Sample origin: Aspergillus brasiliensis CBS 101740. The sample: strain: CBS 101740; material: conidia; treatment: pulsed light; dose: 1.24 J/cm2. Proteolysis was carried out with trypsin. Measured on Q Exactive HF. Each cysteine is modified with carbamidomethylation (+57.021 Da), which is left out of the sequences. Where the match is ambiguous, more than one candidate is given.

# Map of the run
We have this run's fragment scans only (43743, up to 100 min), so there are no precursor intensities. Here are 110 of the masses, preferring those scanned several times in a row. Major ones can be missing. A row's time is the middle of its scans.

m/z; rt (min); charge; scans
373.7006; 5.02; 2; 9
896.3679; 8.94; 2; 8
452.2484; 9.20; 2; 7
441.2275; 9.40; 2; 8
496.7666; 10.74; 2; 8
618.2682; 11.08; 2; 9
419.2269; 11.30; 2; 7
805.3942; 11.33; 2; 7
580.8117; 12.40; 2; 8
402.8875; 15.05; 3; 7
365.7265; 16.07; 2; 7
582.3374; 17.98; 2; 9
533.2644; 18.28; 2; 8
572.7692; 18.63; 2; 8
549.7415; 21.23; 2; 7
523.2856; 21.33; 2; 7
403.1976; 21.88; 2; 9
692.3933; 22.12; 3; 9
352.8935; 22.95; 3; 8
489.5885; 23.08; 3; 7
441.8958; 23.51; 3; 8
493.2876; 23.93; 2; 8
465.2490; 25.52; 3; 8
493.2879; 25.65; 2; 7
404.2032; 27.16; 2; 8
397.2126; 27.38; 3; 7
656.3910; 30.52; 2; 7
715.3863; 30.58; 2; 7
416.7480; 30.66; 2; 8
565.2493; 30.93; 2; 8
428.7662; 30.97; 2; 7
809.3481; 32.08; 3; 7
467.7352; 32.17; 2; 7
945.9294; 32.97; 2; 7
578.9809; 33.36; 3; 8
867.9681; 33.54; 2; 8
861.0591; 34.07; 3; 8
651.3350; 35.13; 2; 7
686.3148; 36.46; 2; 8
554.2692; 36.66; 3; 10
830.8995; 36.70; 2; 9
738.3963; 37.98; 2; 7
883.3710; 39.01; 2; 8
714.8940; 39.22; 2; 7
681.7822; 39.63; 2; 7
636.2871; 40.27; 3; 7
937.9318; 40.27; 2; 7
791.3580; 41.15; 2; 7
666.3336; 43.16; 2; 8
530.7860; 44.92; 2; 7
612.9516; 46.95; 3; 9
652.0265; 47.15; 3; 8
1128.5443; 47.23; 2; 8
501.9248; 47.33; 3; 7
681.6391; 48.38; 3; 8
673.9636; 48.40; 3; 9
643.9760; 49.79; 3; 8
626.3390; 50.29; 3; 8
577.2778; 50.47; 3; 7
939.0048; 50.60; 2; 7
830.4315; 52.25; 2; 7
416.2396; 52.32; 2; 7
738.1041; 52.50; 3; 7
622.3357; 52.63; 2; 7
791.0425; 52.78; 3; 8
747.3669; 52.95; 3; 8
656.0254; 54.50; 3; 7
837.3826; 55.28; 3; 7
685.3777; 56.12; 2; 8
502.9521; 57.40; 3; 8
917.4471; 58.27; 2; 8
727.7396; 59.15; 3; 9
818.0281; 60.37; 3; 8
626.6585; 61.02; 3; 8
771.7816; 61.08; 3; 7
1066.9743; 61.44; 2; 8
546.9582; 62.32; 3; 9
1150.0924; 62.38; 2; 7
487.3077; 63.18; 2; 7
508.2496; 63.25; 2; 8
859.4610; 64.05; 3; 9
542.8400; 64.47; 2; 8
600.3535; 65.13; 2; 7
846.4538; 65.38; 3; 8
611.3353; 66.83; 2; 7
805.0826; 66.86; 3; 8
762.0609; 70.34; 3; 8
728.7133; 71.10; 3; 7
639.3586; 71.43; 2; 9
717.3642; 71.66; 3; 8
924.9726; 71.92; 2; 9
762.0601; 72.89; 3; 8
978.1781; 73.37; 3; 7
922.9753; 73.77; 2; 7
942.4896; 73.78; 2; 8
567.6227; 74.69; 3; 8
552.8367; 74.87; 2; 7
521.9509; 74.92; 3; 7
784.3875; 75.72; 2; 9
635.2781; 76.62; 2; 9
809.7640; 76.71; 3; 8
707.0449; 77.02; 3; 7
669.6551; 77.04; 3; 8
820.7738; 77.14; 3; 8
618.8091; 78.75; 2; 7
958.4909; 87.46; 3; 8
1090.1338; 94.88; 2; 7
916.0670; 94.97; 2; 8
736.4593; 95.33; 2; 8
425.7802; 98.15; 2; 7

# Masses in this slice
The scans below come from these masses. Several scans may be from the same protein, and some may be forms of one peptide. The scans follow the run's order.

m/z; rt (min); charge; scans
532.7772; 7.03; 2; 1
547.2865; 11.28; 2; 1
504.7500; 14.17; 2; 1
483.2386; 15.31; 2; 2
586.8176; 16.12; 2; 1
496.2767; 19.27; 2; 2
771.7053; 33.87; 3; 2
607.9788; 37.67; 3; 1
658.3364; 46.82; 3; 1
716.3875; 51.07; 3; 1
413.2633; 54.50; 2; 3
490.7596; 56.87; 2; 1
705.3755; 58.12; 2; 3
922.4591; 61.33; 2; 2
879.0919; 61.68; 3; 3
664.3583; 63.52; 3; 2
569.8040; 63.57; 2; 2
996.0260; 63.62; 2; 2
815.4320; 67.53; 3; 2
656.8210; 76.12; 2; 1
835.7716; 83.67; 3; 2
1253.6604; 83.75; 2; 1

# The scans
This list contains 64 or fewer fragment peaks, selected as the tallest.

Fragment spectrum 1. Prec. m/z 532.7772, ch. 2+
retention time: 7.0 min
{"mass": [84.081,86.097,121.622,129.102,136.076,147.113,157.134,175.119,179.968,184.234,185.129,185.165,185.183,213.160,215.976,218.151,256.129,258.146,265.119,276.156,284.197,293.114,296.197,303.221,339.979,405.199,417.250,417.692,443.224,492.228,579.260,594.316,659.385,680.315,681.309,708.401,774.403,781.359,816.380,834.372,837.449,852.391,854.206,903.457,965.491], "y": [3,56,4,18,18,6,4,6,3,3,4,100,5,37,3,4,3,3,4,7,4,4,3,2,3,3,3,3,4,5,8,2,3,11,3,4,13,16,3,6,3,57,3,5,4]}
Annotation: y1+ +K at 147.113; y2+ +E at 276.156; y3+ +E at 405.199; y4+ +S at 492.228; y5+ +S at 579.260; y6+ +T at 680.315; y7+ +T at 781.359; y8+ +A at 852.391; y9+ +I at 965.491; b2+ +VI at 213.160; b3+ +A at 284.197; y1-H2O+ at 129.102; y2-H2O+ at 258.146; y8-H2O++ at 417.692; a2+ at 185.165; IA-CO internal at 157.134; IA internal at 185.129; immonium K-NH3 at 84.081; immonium L/I at 86.097
Best hit: VIATTSSEEK
Assignment confidence: 99%

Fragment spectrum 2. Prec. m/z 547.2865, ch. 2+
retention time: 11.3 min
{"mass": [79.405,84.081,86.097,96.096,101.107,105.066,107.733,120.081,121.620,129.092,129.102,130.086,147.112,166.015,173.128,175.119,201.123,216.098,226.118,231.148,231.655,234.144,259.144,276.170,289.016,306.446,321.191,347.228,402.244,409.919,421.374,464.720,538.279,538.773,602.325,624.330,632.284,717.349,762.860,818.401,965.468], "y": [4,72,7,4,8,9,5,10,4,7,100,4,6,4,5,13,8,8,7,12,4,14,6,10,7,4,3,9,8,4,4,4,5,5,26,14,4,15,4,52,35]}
Annotation: y1+ +R at 175.119; y3+ +VQ at 402.244; y5+ +AE at 602.325; y6+ +D at 717.349; y7+ +T at 818.401; y8+ +F at 965.468; b2+ +KF at 276.170; b2-NH3+ at 259.144; a1+ at 101.107; precursor-H2O++ at 538.279; precursor-NH3++ at 538.773; immonium K-NH3 at 84.081; immonium F at 120.081
Best hit: KFTDAEVQR
Assignment confidence: 99%

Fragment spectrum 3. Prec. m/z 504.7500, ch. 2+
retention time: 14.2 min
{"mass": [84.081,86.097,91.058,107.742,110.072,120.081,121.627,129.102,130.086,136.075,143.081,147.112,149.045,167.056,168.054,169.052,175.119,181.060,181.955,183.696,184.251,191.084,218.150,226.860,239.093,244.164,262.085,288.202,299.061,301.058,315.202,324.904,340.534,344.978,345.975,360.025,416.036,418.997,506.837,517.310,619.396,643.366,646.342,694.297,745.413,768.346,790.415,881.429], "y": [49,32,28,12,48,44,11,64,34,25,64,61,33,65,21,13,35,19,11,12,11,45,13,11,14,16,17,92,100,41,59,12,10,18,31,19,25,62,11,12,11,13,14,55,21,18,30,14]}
Annotation: y1+ +K at 147.112; y2+ +A at 218.150; y3+ +P at 315.202; y7+ at 790.415; b6+ at 694.297; y1-H2O+ at 129.102; y1-NH3+ at 130.086; a2+ at 191.084; immonium K-NH3 at 84.081; immonium F at 120.081
Best hit: SMFGRDPAK
Assignment confidence: 95%

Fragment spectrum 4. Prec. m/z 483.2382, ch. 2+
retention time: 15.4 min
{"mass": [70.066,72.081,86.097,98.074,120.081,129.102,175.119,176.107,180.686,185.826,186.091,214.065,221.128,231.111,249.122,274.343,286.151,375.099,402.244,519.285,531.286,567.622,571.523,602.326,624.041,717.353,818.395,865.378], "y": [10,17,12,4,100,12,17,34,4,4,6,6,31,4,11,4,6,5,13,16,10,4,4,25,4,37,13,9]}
Compared with scan 2, the neutral mass is about 128.10 Da lighter. Recurring here: scan 2's y1+, y3+, y5+, y6+ and y7+.
Annotation: y1+ +R at 175.119; y3+ +VQ at 402.244; y4+ +E at 531.286; y5+ +A at 602.326; y6+ +D at 717.353; y7+ +T at 818.395; b2+ +FT at 249.122; y2-NH3+ at 286.151; b2-H2O+ at 231.111; a2+ at 221.128; immonium V at 72.081; immonium F at 120.081
Best hit: FTDAEVQR
Assignment confidence: 99%

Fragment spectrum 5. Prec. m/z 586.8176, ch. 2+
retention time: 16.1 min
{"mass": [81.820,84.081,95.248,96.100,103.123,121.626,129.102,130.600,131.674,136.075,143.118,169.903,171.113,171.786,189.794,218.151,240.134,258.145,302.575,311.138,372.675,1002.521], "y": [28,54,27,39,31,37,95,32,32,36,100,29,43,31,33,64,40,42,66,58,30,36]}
Annotation: y2+ +AK at 218.151; y10+ at 1002.521; b2+ +AV at 171.113; b3+ +S at 258.145; y1-H2O+ at 129.102; b3-H2O+ at 240.134; a2+ at 143.118; immonium K-NH3 at 84.081
Best hit: AVSAQEGQALAK
Assignment confidence: 75%

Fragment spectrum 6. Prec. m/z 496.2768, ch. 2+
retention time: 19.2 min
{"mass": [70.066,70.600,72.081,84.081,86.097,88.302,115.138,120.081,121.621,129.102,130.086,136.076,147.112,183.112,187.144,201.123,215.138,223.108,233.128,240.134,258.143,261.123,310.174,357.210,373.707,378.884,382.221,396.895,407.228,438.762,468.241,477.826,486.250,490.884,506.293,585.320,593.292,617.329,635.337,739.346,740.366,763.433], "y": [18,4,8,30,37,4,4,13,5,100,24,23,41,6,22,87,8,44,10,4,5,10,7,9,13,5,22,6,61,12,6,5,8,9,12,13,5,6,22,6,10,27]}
Annotation: y1+ +K at 147.112; y2+ +Y at 310.174; y3+ +P at 407.228; y4+ +V at 506.293; y5+ +E at 635.337; y6+ +K at 763.433; y6++ at 382.221; y7++ +I at 438.762; b3+ +DIK at 357.210; b4+ +E at 486.250; b5+ +V at 585.320; y1-H2O+ at 129.102; y1-NH3+ at 130.086; y5-H2O+ at 617.329; y6-NH3++ at 373.707; b4-H2O+ at 468.241; a2+ at 201.123; PY-CO internal at 233.128; KE-H2O internal at 240.134; KE internal at 258.143; PY internal at 261.123; immonium P at 70.066; immonium V at 72.081; immonium K-NH3 at 84.081; immonium L/I at 86.097; immonium Y at 136.076
Best hit: DIKEVPYK
Assignment confidence: 99%

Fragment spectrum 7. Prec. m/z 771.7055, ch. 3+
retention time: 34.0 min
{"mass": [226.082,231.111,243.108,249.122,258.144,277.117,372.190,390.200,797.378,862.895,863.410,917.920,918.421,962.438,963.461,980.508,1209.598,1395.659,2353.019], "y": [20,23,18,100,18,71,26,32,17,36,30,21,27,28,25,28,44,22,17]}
Annotation: y8+ at 980.508; y11+ +GTA at 1209.598; y13+ +GE at 1395.659; y16++ +NQS at 862.895; y18++ +AQ at 962.438; b2+ +EF at 277.117; b3+ +I at 390.200; b8+ at 918.421; y2-NH3+ at 258.144; y8-NH3+ at 963.461; y15-NH3++ at 797.378; y17-H2O++ at 917.920; b3-H2O+ at 372.190; a2+ at 249.122; QN internal at 243.108
Best hit: EFIAQNQSGEGTATAEEFKQK
Assignment confidence: 90%

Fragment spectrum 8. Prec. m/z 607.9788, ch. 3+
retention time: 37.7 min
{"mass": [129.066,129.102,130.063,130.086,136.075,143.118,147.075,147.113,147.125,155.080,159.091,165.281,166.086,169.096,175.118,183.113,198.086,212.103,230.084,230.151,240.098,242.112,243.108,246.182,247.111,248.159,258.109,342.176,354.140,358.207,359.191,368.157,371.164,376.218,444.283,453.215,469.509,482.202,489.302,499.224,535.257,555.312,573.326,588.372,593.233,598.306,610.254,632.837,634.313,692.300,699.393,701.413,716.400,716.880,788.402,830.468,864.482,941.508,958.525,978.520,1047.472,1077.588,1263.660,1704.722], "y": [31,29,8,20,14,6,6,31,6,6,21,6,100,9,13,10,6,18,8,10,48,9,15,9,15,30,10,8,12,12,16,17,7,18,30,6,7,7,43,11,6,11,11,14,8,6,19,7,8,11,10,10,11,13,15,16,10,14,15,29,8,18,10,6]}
Annotation: y1+ +K at 147.113; y2+ +V at 246.182; y4+ +PT at 444.283; y5+ +E at 573.326; y6+ +K at 701.413; y7+ +Y at 864.482; y8+ +N at 978.520; y9+ +V at 1077.588; y10+ +W at 1263.660; y14++ at 788.402; b2+ +VM(+15.99) at 247.111; y1-H2O+ at 129.102; y1-NH3+ at 130.086; y5-H2O+ at 555.312; b2-CH4SO+ at 183.113; SGP internal at 242.112; immonium Y at 136.075; immonium W at 159.091
Best hit: VM(+15.99)SGPAWVNYKEPTVK
Assignment confidence: 99%

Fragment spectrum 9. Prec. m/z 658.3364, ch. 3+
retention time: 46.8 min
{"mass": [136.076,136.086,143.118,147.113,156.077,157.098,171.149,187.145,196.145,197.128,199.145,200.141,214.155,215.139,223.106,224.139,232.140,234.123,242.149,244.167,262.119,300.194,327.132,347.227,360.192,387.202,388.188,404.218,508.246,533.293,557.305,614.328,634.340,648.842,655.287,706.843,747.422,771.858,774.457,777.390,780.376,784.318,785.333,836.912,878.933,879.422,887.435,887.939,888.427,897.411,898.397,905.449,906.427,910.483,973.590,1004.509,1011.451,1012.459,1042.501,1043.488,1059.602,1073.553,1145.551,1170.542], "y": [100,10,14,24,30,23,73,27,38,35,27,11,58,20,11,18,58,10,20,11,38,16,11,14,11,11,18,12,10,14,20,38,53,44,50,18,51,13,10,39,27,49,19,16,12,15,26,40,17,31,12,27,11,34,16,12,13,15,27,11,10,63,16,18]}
Annotation: y2+ +GR at 232.140; y5+ +PID at 557.305; y6+ +G at 614.328; y7+ +Y at 777.390; y8+ +Q at 905.449; y9+ +H at 1042.501; y12++ +NQQ at 706.843; y13++ +F at 780.376; y14++ +L at 836.912; y15++ +T at 887.435; b2+ +VV at 199.145; b3+ +T at 300.194; y8-NH3+ at 888.427; y13-NH3++ at 771.858; y15-NH3++ at 878.933; a2+ at 171.149; immonium Y at 136.076; y15++ M+1 at 887.939
Best hit: VVTLFNQQHQYGPIDGR selected as M+1
Assignment confidence: 90%

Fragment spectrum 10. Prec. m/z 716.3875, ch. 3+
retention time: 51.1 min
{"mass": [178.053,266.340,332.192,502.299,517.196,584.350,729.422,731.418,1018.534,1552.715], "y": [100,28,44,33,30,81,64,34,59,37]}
Annotation: y3+ +GQK at 332.192; y5+ +AV at 502.299; y7+ +QV at 729.422; b5+ at 584.350; b6+ +F at 731.418; b9+ +GTE at 1018.534
Best hit: RSQLVFGTEAETVQVAVGQK
Assignment confidence: 90%

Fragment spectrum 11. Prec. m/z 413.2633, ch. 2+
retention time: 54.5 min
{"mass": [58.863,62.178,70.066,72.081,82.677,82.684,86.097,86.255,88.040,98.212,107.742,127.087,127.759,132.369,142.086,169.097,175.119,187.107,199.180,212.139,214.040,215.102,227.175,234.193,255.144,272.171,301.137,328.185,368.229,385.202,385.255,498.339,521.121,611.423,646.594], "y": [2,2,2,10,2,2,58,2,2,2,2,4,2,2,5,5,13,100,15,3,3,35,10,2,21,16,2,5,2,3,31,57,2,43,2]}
Annotation: y1+ +R at 175.119; y2+ +P at 272.171; y3+ +L at 385.255; y4+ +L at 498.339; y5+ +I at 611.423; b2+ +DV at 215.102; b3+ +I at 328.185; y2-NH3+ at 255.144; y3-NH3+ at 368.229; a1+ at 88.040; a2+ at 187.107; IL-CO internal at 199.180; IL internal at 227.175; immonium P at 70.066; immonium V at 72.081; immonium L/I at 86.097
Best hit: DVILLPR
Assignment confidence: 99%

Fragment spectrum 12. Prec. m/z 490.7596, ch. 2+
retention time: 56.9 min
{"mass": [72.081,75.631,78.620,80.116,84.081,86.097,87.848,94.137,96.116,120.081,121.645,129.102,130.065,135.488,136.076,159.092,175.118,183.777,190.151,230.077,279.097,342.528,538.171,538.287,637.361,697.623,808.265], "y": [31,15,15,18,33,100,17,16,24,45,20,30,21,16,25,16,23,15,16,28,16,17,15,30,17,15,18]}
Annotation: no assignments
Best hit: none found

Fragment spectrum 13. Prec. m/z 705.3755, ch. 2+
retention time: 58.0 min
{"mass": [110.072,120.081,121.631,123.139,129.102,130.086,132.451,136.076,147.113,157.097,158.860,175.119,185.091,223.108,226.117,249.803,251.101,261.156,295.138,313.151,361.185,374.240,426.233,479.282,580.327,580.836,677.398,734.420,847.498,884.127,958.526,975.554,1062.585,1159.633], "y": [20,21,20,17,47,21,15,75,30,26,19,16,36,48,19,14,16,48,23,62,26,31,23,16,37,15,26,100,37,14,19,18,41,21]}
Annotation: y1+ +K at 147.113; y2+ +N at 261.156; y3+ +L at 374.240; y6+ +GFV at 677.398; y7+ +G at 734.420; y8+ +I at 847.498; y9+ +Q at 975.554; y10+ +S at 1062.585; y11+ +P at 1159.633; y11++ at 580.327; b2+ +YS at 251.101; y1-H2O+ at 129.102; y1-NH3+ at 130.086; y9-NH3+ at 958.526; a2+ at 223.108; SP-CO internal at 157.097; SP internal at 185.091; PSQ-H2O internal at 295.138; PSQ internal at 313.151; GGFV internal at 361.185; PSQI internal at 426.233; immonium F at 120.081; immonium Y at 136.076
Best hit: YSPSQIGGFVLNK
Assignment confidence: 99%

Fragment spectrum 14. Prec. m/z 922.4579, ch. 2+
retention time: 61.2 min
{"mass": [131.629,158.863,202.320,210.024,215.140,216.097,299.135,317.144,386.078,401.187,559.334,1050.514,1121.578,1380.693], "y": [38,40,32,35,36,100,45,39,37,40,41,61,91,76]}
Annotation: y10+ at 1121.578; y13+ +STA at 1380.693; b2+ +SQ at 216.097; b3+ +T at 317.144; b3-H2O+ at 299.135
Best hit: SQTFSTAADFQTAVEIK
Assignment confidence: 90%

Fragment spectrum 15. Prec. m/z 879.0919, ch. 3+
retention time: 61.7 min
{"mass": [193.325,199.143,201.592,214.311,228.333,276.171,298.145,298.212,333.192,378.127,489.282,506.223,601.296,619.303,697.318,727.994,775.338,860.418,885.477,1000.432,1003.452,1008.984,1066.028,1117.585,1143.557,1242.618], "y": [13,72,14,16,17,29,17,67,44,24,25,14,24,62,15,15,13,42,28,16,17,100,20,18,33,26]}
Annotation: y2+ +WK at 333.192; y4+ +GV at 489.282; y8+ at 885.477; y10+ +EE at 1143.557; y11+ +V at 1242.618; y15++ at 860.418; y18++ +PAE at 1008.984; b3+ +DDF at 378.127; b4+ +K at 506.223; b5+ +L at 619.303; b12++ at 697.318; b5-H2O+ at 601.296; FK internal at 276.171
Best hit: DDFKLPAEPENHVEEGPEIGVWK
Assignment confidence: 90%

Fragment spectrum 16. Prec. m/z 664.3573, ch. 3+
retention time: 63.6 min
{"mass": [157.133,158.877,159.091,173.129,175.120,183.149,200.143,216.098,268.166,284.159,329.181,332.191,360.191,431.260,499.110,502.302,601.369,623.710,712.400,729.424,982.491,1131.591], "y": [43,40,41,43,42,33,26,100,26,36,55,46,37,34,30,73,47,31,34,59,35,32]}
Compared with scan 10, this peptide measures about 156.09 Da lighter. Shared peaks include that scan's y3+, y5+ and y7+.
Annotation: y3+ +GQK at 332.191; y4+ +V at 431.260; y5+ +A at 502.302; y6+ +V at 601.369; y7+ +Q at 729.424; b2+ +SQ at 216.098; b3+ +L at 329.181; y7-NH3+ at 712.400
Best hit: SQLVFGTEAETVQVAVGQK
Assignment confidence: 90%

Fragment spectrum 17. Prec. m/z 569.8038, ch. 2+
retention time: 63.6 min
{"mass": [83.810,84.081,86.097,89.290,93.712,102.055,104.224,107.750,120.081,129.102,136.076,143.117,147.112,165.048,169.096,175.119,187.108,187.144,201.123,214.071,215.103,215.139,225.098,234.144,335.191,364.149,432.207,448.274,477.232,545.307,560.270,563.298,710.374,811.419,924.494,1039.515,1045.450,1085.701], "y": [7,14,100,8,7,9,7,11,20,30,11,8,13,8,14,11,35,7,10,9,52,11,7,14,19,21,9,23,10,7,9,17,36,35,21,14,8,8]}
Annotation: y1+ +K at 147.112; y2+ +S at 234.144; y3+ +T at 335.191; y4+ +L at 448.274; y5+ +D at 563.298; y6+ +F at 710.374; y7+ +T at 811.419; y8+ +L at 924.494; y9+ +D at 1039.515; b2+ +VD at 215.103; y1-H2O+ at 129.102; a2+ at 187.108; LT-CO internal at 187.144; LT internal at 215.139; TFD internal at 364.149; DLTF internal at 477.232; immonium K-NH3 at 84.081; immonium L/I at 86.097; immonium F at 120.081
Best hit: VDLTFDLTSK
Assignment confidence: 99%

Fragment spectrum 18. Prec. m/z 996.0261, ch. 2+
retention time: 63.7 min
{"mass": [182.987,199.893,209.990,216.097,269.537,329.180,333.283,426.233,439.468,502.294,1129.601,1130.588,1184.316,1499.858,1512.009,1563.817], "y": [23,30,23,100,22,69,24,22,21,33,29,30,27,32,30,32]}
Same neutral mass as scan 16, in a different charge state and at about the same time. The peaks in common include that scan's b2+, b3+ and y5+.
Annotation: y5+ at 502.294; y11+ at 1129.601; y15+ at 1563.817; b2+ +SQ at 216.097; b3+ +L at 329.180
Best hit: SQLVFGTEAETVQVAVGQK
Assignment confidence: 90%

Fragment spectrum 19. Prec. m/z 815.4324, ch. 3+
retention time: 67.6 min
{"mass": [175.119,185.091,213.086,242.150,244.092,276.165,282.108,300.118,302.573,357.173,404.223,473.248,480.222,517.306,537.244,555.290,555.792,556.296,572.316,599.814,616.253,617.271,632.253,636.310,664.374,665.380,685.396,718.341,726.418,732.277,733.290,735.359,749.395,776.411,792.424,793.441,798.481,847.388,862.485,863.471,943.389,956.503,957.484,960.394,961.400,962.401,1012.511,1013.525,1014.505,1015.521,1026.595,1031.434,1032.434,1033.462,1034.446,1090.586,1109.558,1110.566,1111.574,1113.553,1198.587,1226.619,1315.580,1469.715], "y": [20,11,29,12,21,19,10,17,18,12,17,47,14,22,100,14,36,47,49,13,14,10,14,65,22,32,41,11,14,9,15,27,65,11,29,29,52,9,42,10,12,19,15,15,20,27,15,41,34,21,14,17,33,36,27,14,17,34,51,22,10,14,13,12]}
Annotation: y1+ +R at 175.119; y2+ +T at 276.165; y4+ +GM(+15.99) at 480.222; y5+ +G at 537.244; y6+ +V at 636.310; y7+ +L at 749.395; y8+ +I at 862.485; y10+ +DI at 1090.586; b7+ at 726.418; b11+ at 1113.553; b12+ +I at 1226.619; b14+ +QD at 1469.715; b14++ at 735.359; y5-CH4SO+ at 473.248; y6-CH4SO+ at 572.316; y7-CH4SO+ at 685.396; y8-CH4SO+ at 798.481; y10-CH4SO+ at 1026.595; DIQ internal at 357.173
Best hit: ALKDANLQSGDIQDIILVGGM(+15.99)TR
Assignment confidence: 99%

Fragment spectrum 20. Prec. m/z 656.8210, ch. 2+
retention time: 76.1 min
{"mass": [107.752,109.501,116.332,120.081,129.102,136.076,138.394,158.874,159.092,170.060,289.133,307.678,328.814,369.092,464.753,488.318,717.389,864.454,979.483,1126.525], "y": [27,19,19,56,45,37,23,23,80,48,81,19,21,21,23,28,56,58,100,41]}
Annotation: y4+ at 488.318; y7+ +GGD at 717.389; y8+ +F at 864.454; y9+ +D at 979.483; immonium F at 120.081; immonium W at 159.092
Best hit: WFDFGGDTIVR
Assignment confidence: 90%

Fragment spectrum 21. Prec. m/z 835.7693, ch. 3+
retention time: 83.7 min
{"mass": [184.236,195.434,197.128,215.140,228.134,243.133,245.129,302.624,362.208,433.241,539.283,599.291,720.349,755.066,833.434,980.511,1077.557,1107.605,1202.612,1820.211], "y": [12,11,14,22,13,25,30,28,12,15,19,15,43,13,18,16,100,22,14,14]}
Annotation: y4+ at 362.208; y5+ +A at 433.241; y8+ +TAD at 720.349; y9+ +I at 833.434; y10+ +F at 980.511; y11+ +P at 1077.557; y11++ at 539.283; y22+++ at 755.066; b2+ +IE at 243.133; a2+ at 215.140; IN internal at 228.134; PF internal at 245.129
Best hit: IELSSSLQTEINLPFITADASGAK
Assignment confidence: 90%

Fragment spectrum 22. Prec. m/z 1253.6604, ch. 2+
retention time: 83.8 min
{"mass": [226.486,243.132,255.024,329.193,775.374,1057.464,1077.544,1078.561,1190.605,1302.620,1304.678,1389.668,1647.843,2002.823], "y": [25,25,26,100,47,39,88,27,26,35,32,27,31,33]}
Annotation: y11+ at 1077.544; y13+ +NL at 1304.678; y16+ +TEI at 1647.843; b2+ +IE at 243.132
Best hit: IELSSSLQTEINLPFITADASGAK selected as M+1
Assignment confidence: 60%

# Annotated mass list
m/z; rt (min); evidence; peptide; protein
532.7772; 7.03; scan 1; VIATTSSEEK; Enoyl reductase (ER) domain-containing protein (A0A1L9UHT2)
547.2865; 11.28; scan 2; KFTDAEVQR; Iron-sulfur cluster biogenesis chaperone, mitochondrial (A0A1L9UJH7)
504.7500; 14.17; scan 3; SMFGRDPAK; Iron-sulfur cluster biogenesis chaperone, mitochondrial (A0A1L9UJH7)
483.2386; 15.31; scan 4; FTDAEVQR; Iron-sulfur cluster biogenesis chaperone, mitochondrial (A0A1L9UJH7)
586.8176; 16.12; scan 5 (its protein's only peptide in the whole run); AVSAQEGQALAK (uncertain); Protein ras-2 (A0A1L9U777), if the peptide is right (rests on one peptide)
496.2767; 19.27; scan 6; DIKEVPYK; Iron-sulfur cluster biogenesis chaperone, mitochondrial (A0A1L9UJH7)
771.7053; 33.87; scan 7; EFIAQNQSGEGTATAEEFKQK; Iron-sulfur cluster biogenesis chaperone, mitochondrial (A0A1L9UJH7)
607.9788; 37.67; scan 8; VM(+15.99)SGPAWVNYKEPTVK; Multicopper oxidase (A0A1L9UEW8)
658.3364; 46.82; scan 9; VVTLFNQQHQYGPIDGR selected as M+1; Enoyl reductase (ER) domain-containing protein (A0A1L9UHT2)
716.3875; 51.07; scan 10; RSQLVFGTEAETVQVAVGQK; NTF2 domain-containing protein (A0A1L9UCL0)
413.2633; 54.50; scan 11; DVILLPR; Multicopper oxidase (A0A1L9UEW8)
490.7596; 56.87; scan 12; unknown; -
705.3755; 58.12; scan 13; YSPSQIGGFVLNK; Iron-sulfur cluster biogenesis chaperone, mitochondrial (A0A1L9UJH7)
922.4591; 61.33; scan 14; SQTFSTAADFQTAVEIK; Iron-sulfur cluster biogenesis chaperone, mitochondrial (A0A1L9UJH7)
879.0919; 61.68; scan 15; DDFKLPAEPENHVEEGPEIGVWK; Multicopper oxidase (A0A1L9UEW8)
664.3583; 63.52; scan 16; SQLVFGTEAETVQVAVGQK; NTF2 domain-containing protein (A0A1L9UCL0)
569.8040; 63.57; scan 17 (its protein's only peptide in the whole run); VDLTFDLTSK; Uncharacterized protein (A0A1L9UH97) (rests on one peptide)
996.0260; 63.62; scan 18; SQLVFGTEAETVQVAVGQK; NTF2 domain-containing protein (A0A1L9UCL0)
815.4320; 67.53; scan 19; ALKDANLQSGDIQDIILVGGM(+15.99)TR; Iron-sulfur cluster biogenesis chaperone, mitochondrial (A0A1L9UJH7)
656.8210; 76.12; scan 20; WFDFGGDTIVR; L-type lectin-like domain-containing protein (A0A1L9UXJ8)
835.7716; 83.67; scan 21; IELSSSLQTEINLPFITADASGAK; Iron-sulfur cluster biogenesis chaperone, mitochondrial (A0A1L9UJH7)
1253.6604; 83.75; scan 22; IELSSSLQTEINLPFITADASGAK selected as M+1 (uncertain); Iron-sulfur cluster biogenesis chaperone, mitochondrial (A0A1L9UJH7), if the peptide is right

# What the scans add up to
- Scans 1 and 9: 2 peptides of Enoyl reductase (ER) domain-containing protein (ASPBRDRAFT_126966, A0A1L9UHT2). These scans cover residues 91-107 and 193-202 of its 347 residues.
- Scans 2, 3, 4, 6, 7, 13, 14, 19 and 21: 9 peptides of Iron-sulfur cluster biogenesis chaperone, mitochondrial (ASPBRDRAFT_43214, A0A1L9UJH7). These scans cover residues 118-134, 152-164, 308-331, 360-382, 392-400, 460-476 and 611-631 of its 666 residues. Scan 22 may belong here too.
- Scans 8, 11 and 15: 3 peptides of Multicopper oxidase (ASPBRDRAFT_197903, A0A1L9UEW8). These scans cover residues 486-524 and 626-632 of its 716 residues.
- Scans 10, 16 and 18: 2 peptides of NTF2 domain-containing protein (ASPBRDRAFT_130826, A0A1L9UCL0). These scans cover residues 87-106 of its 529 residues.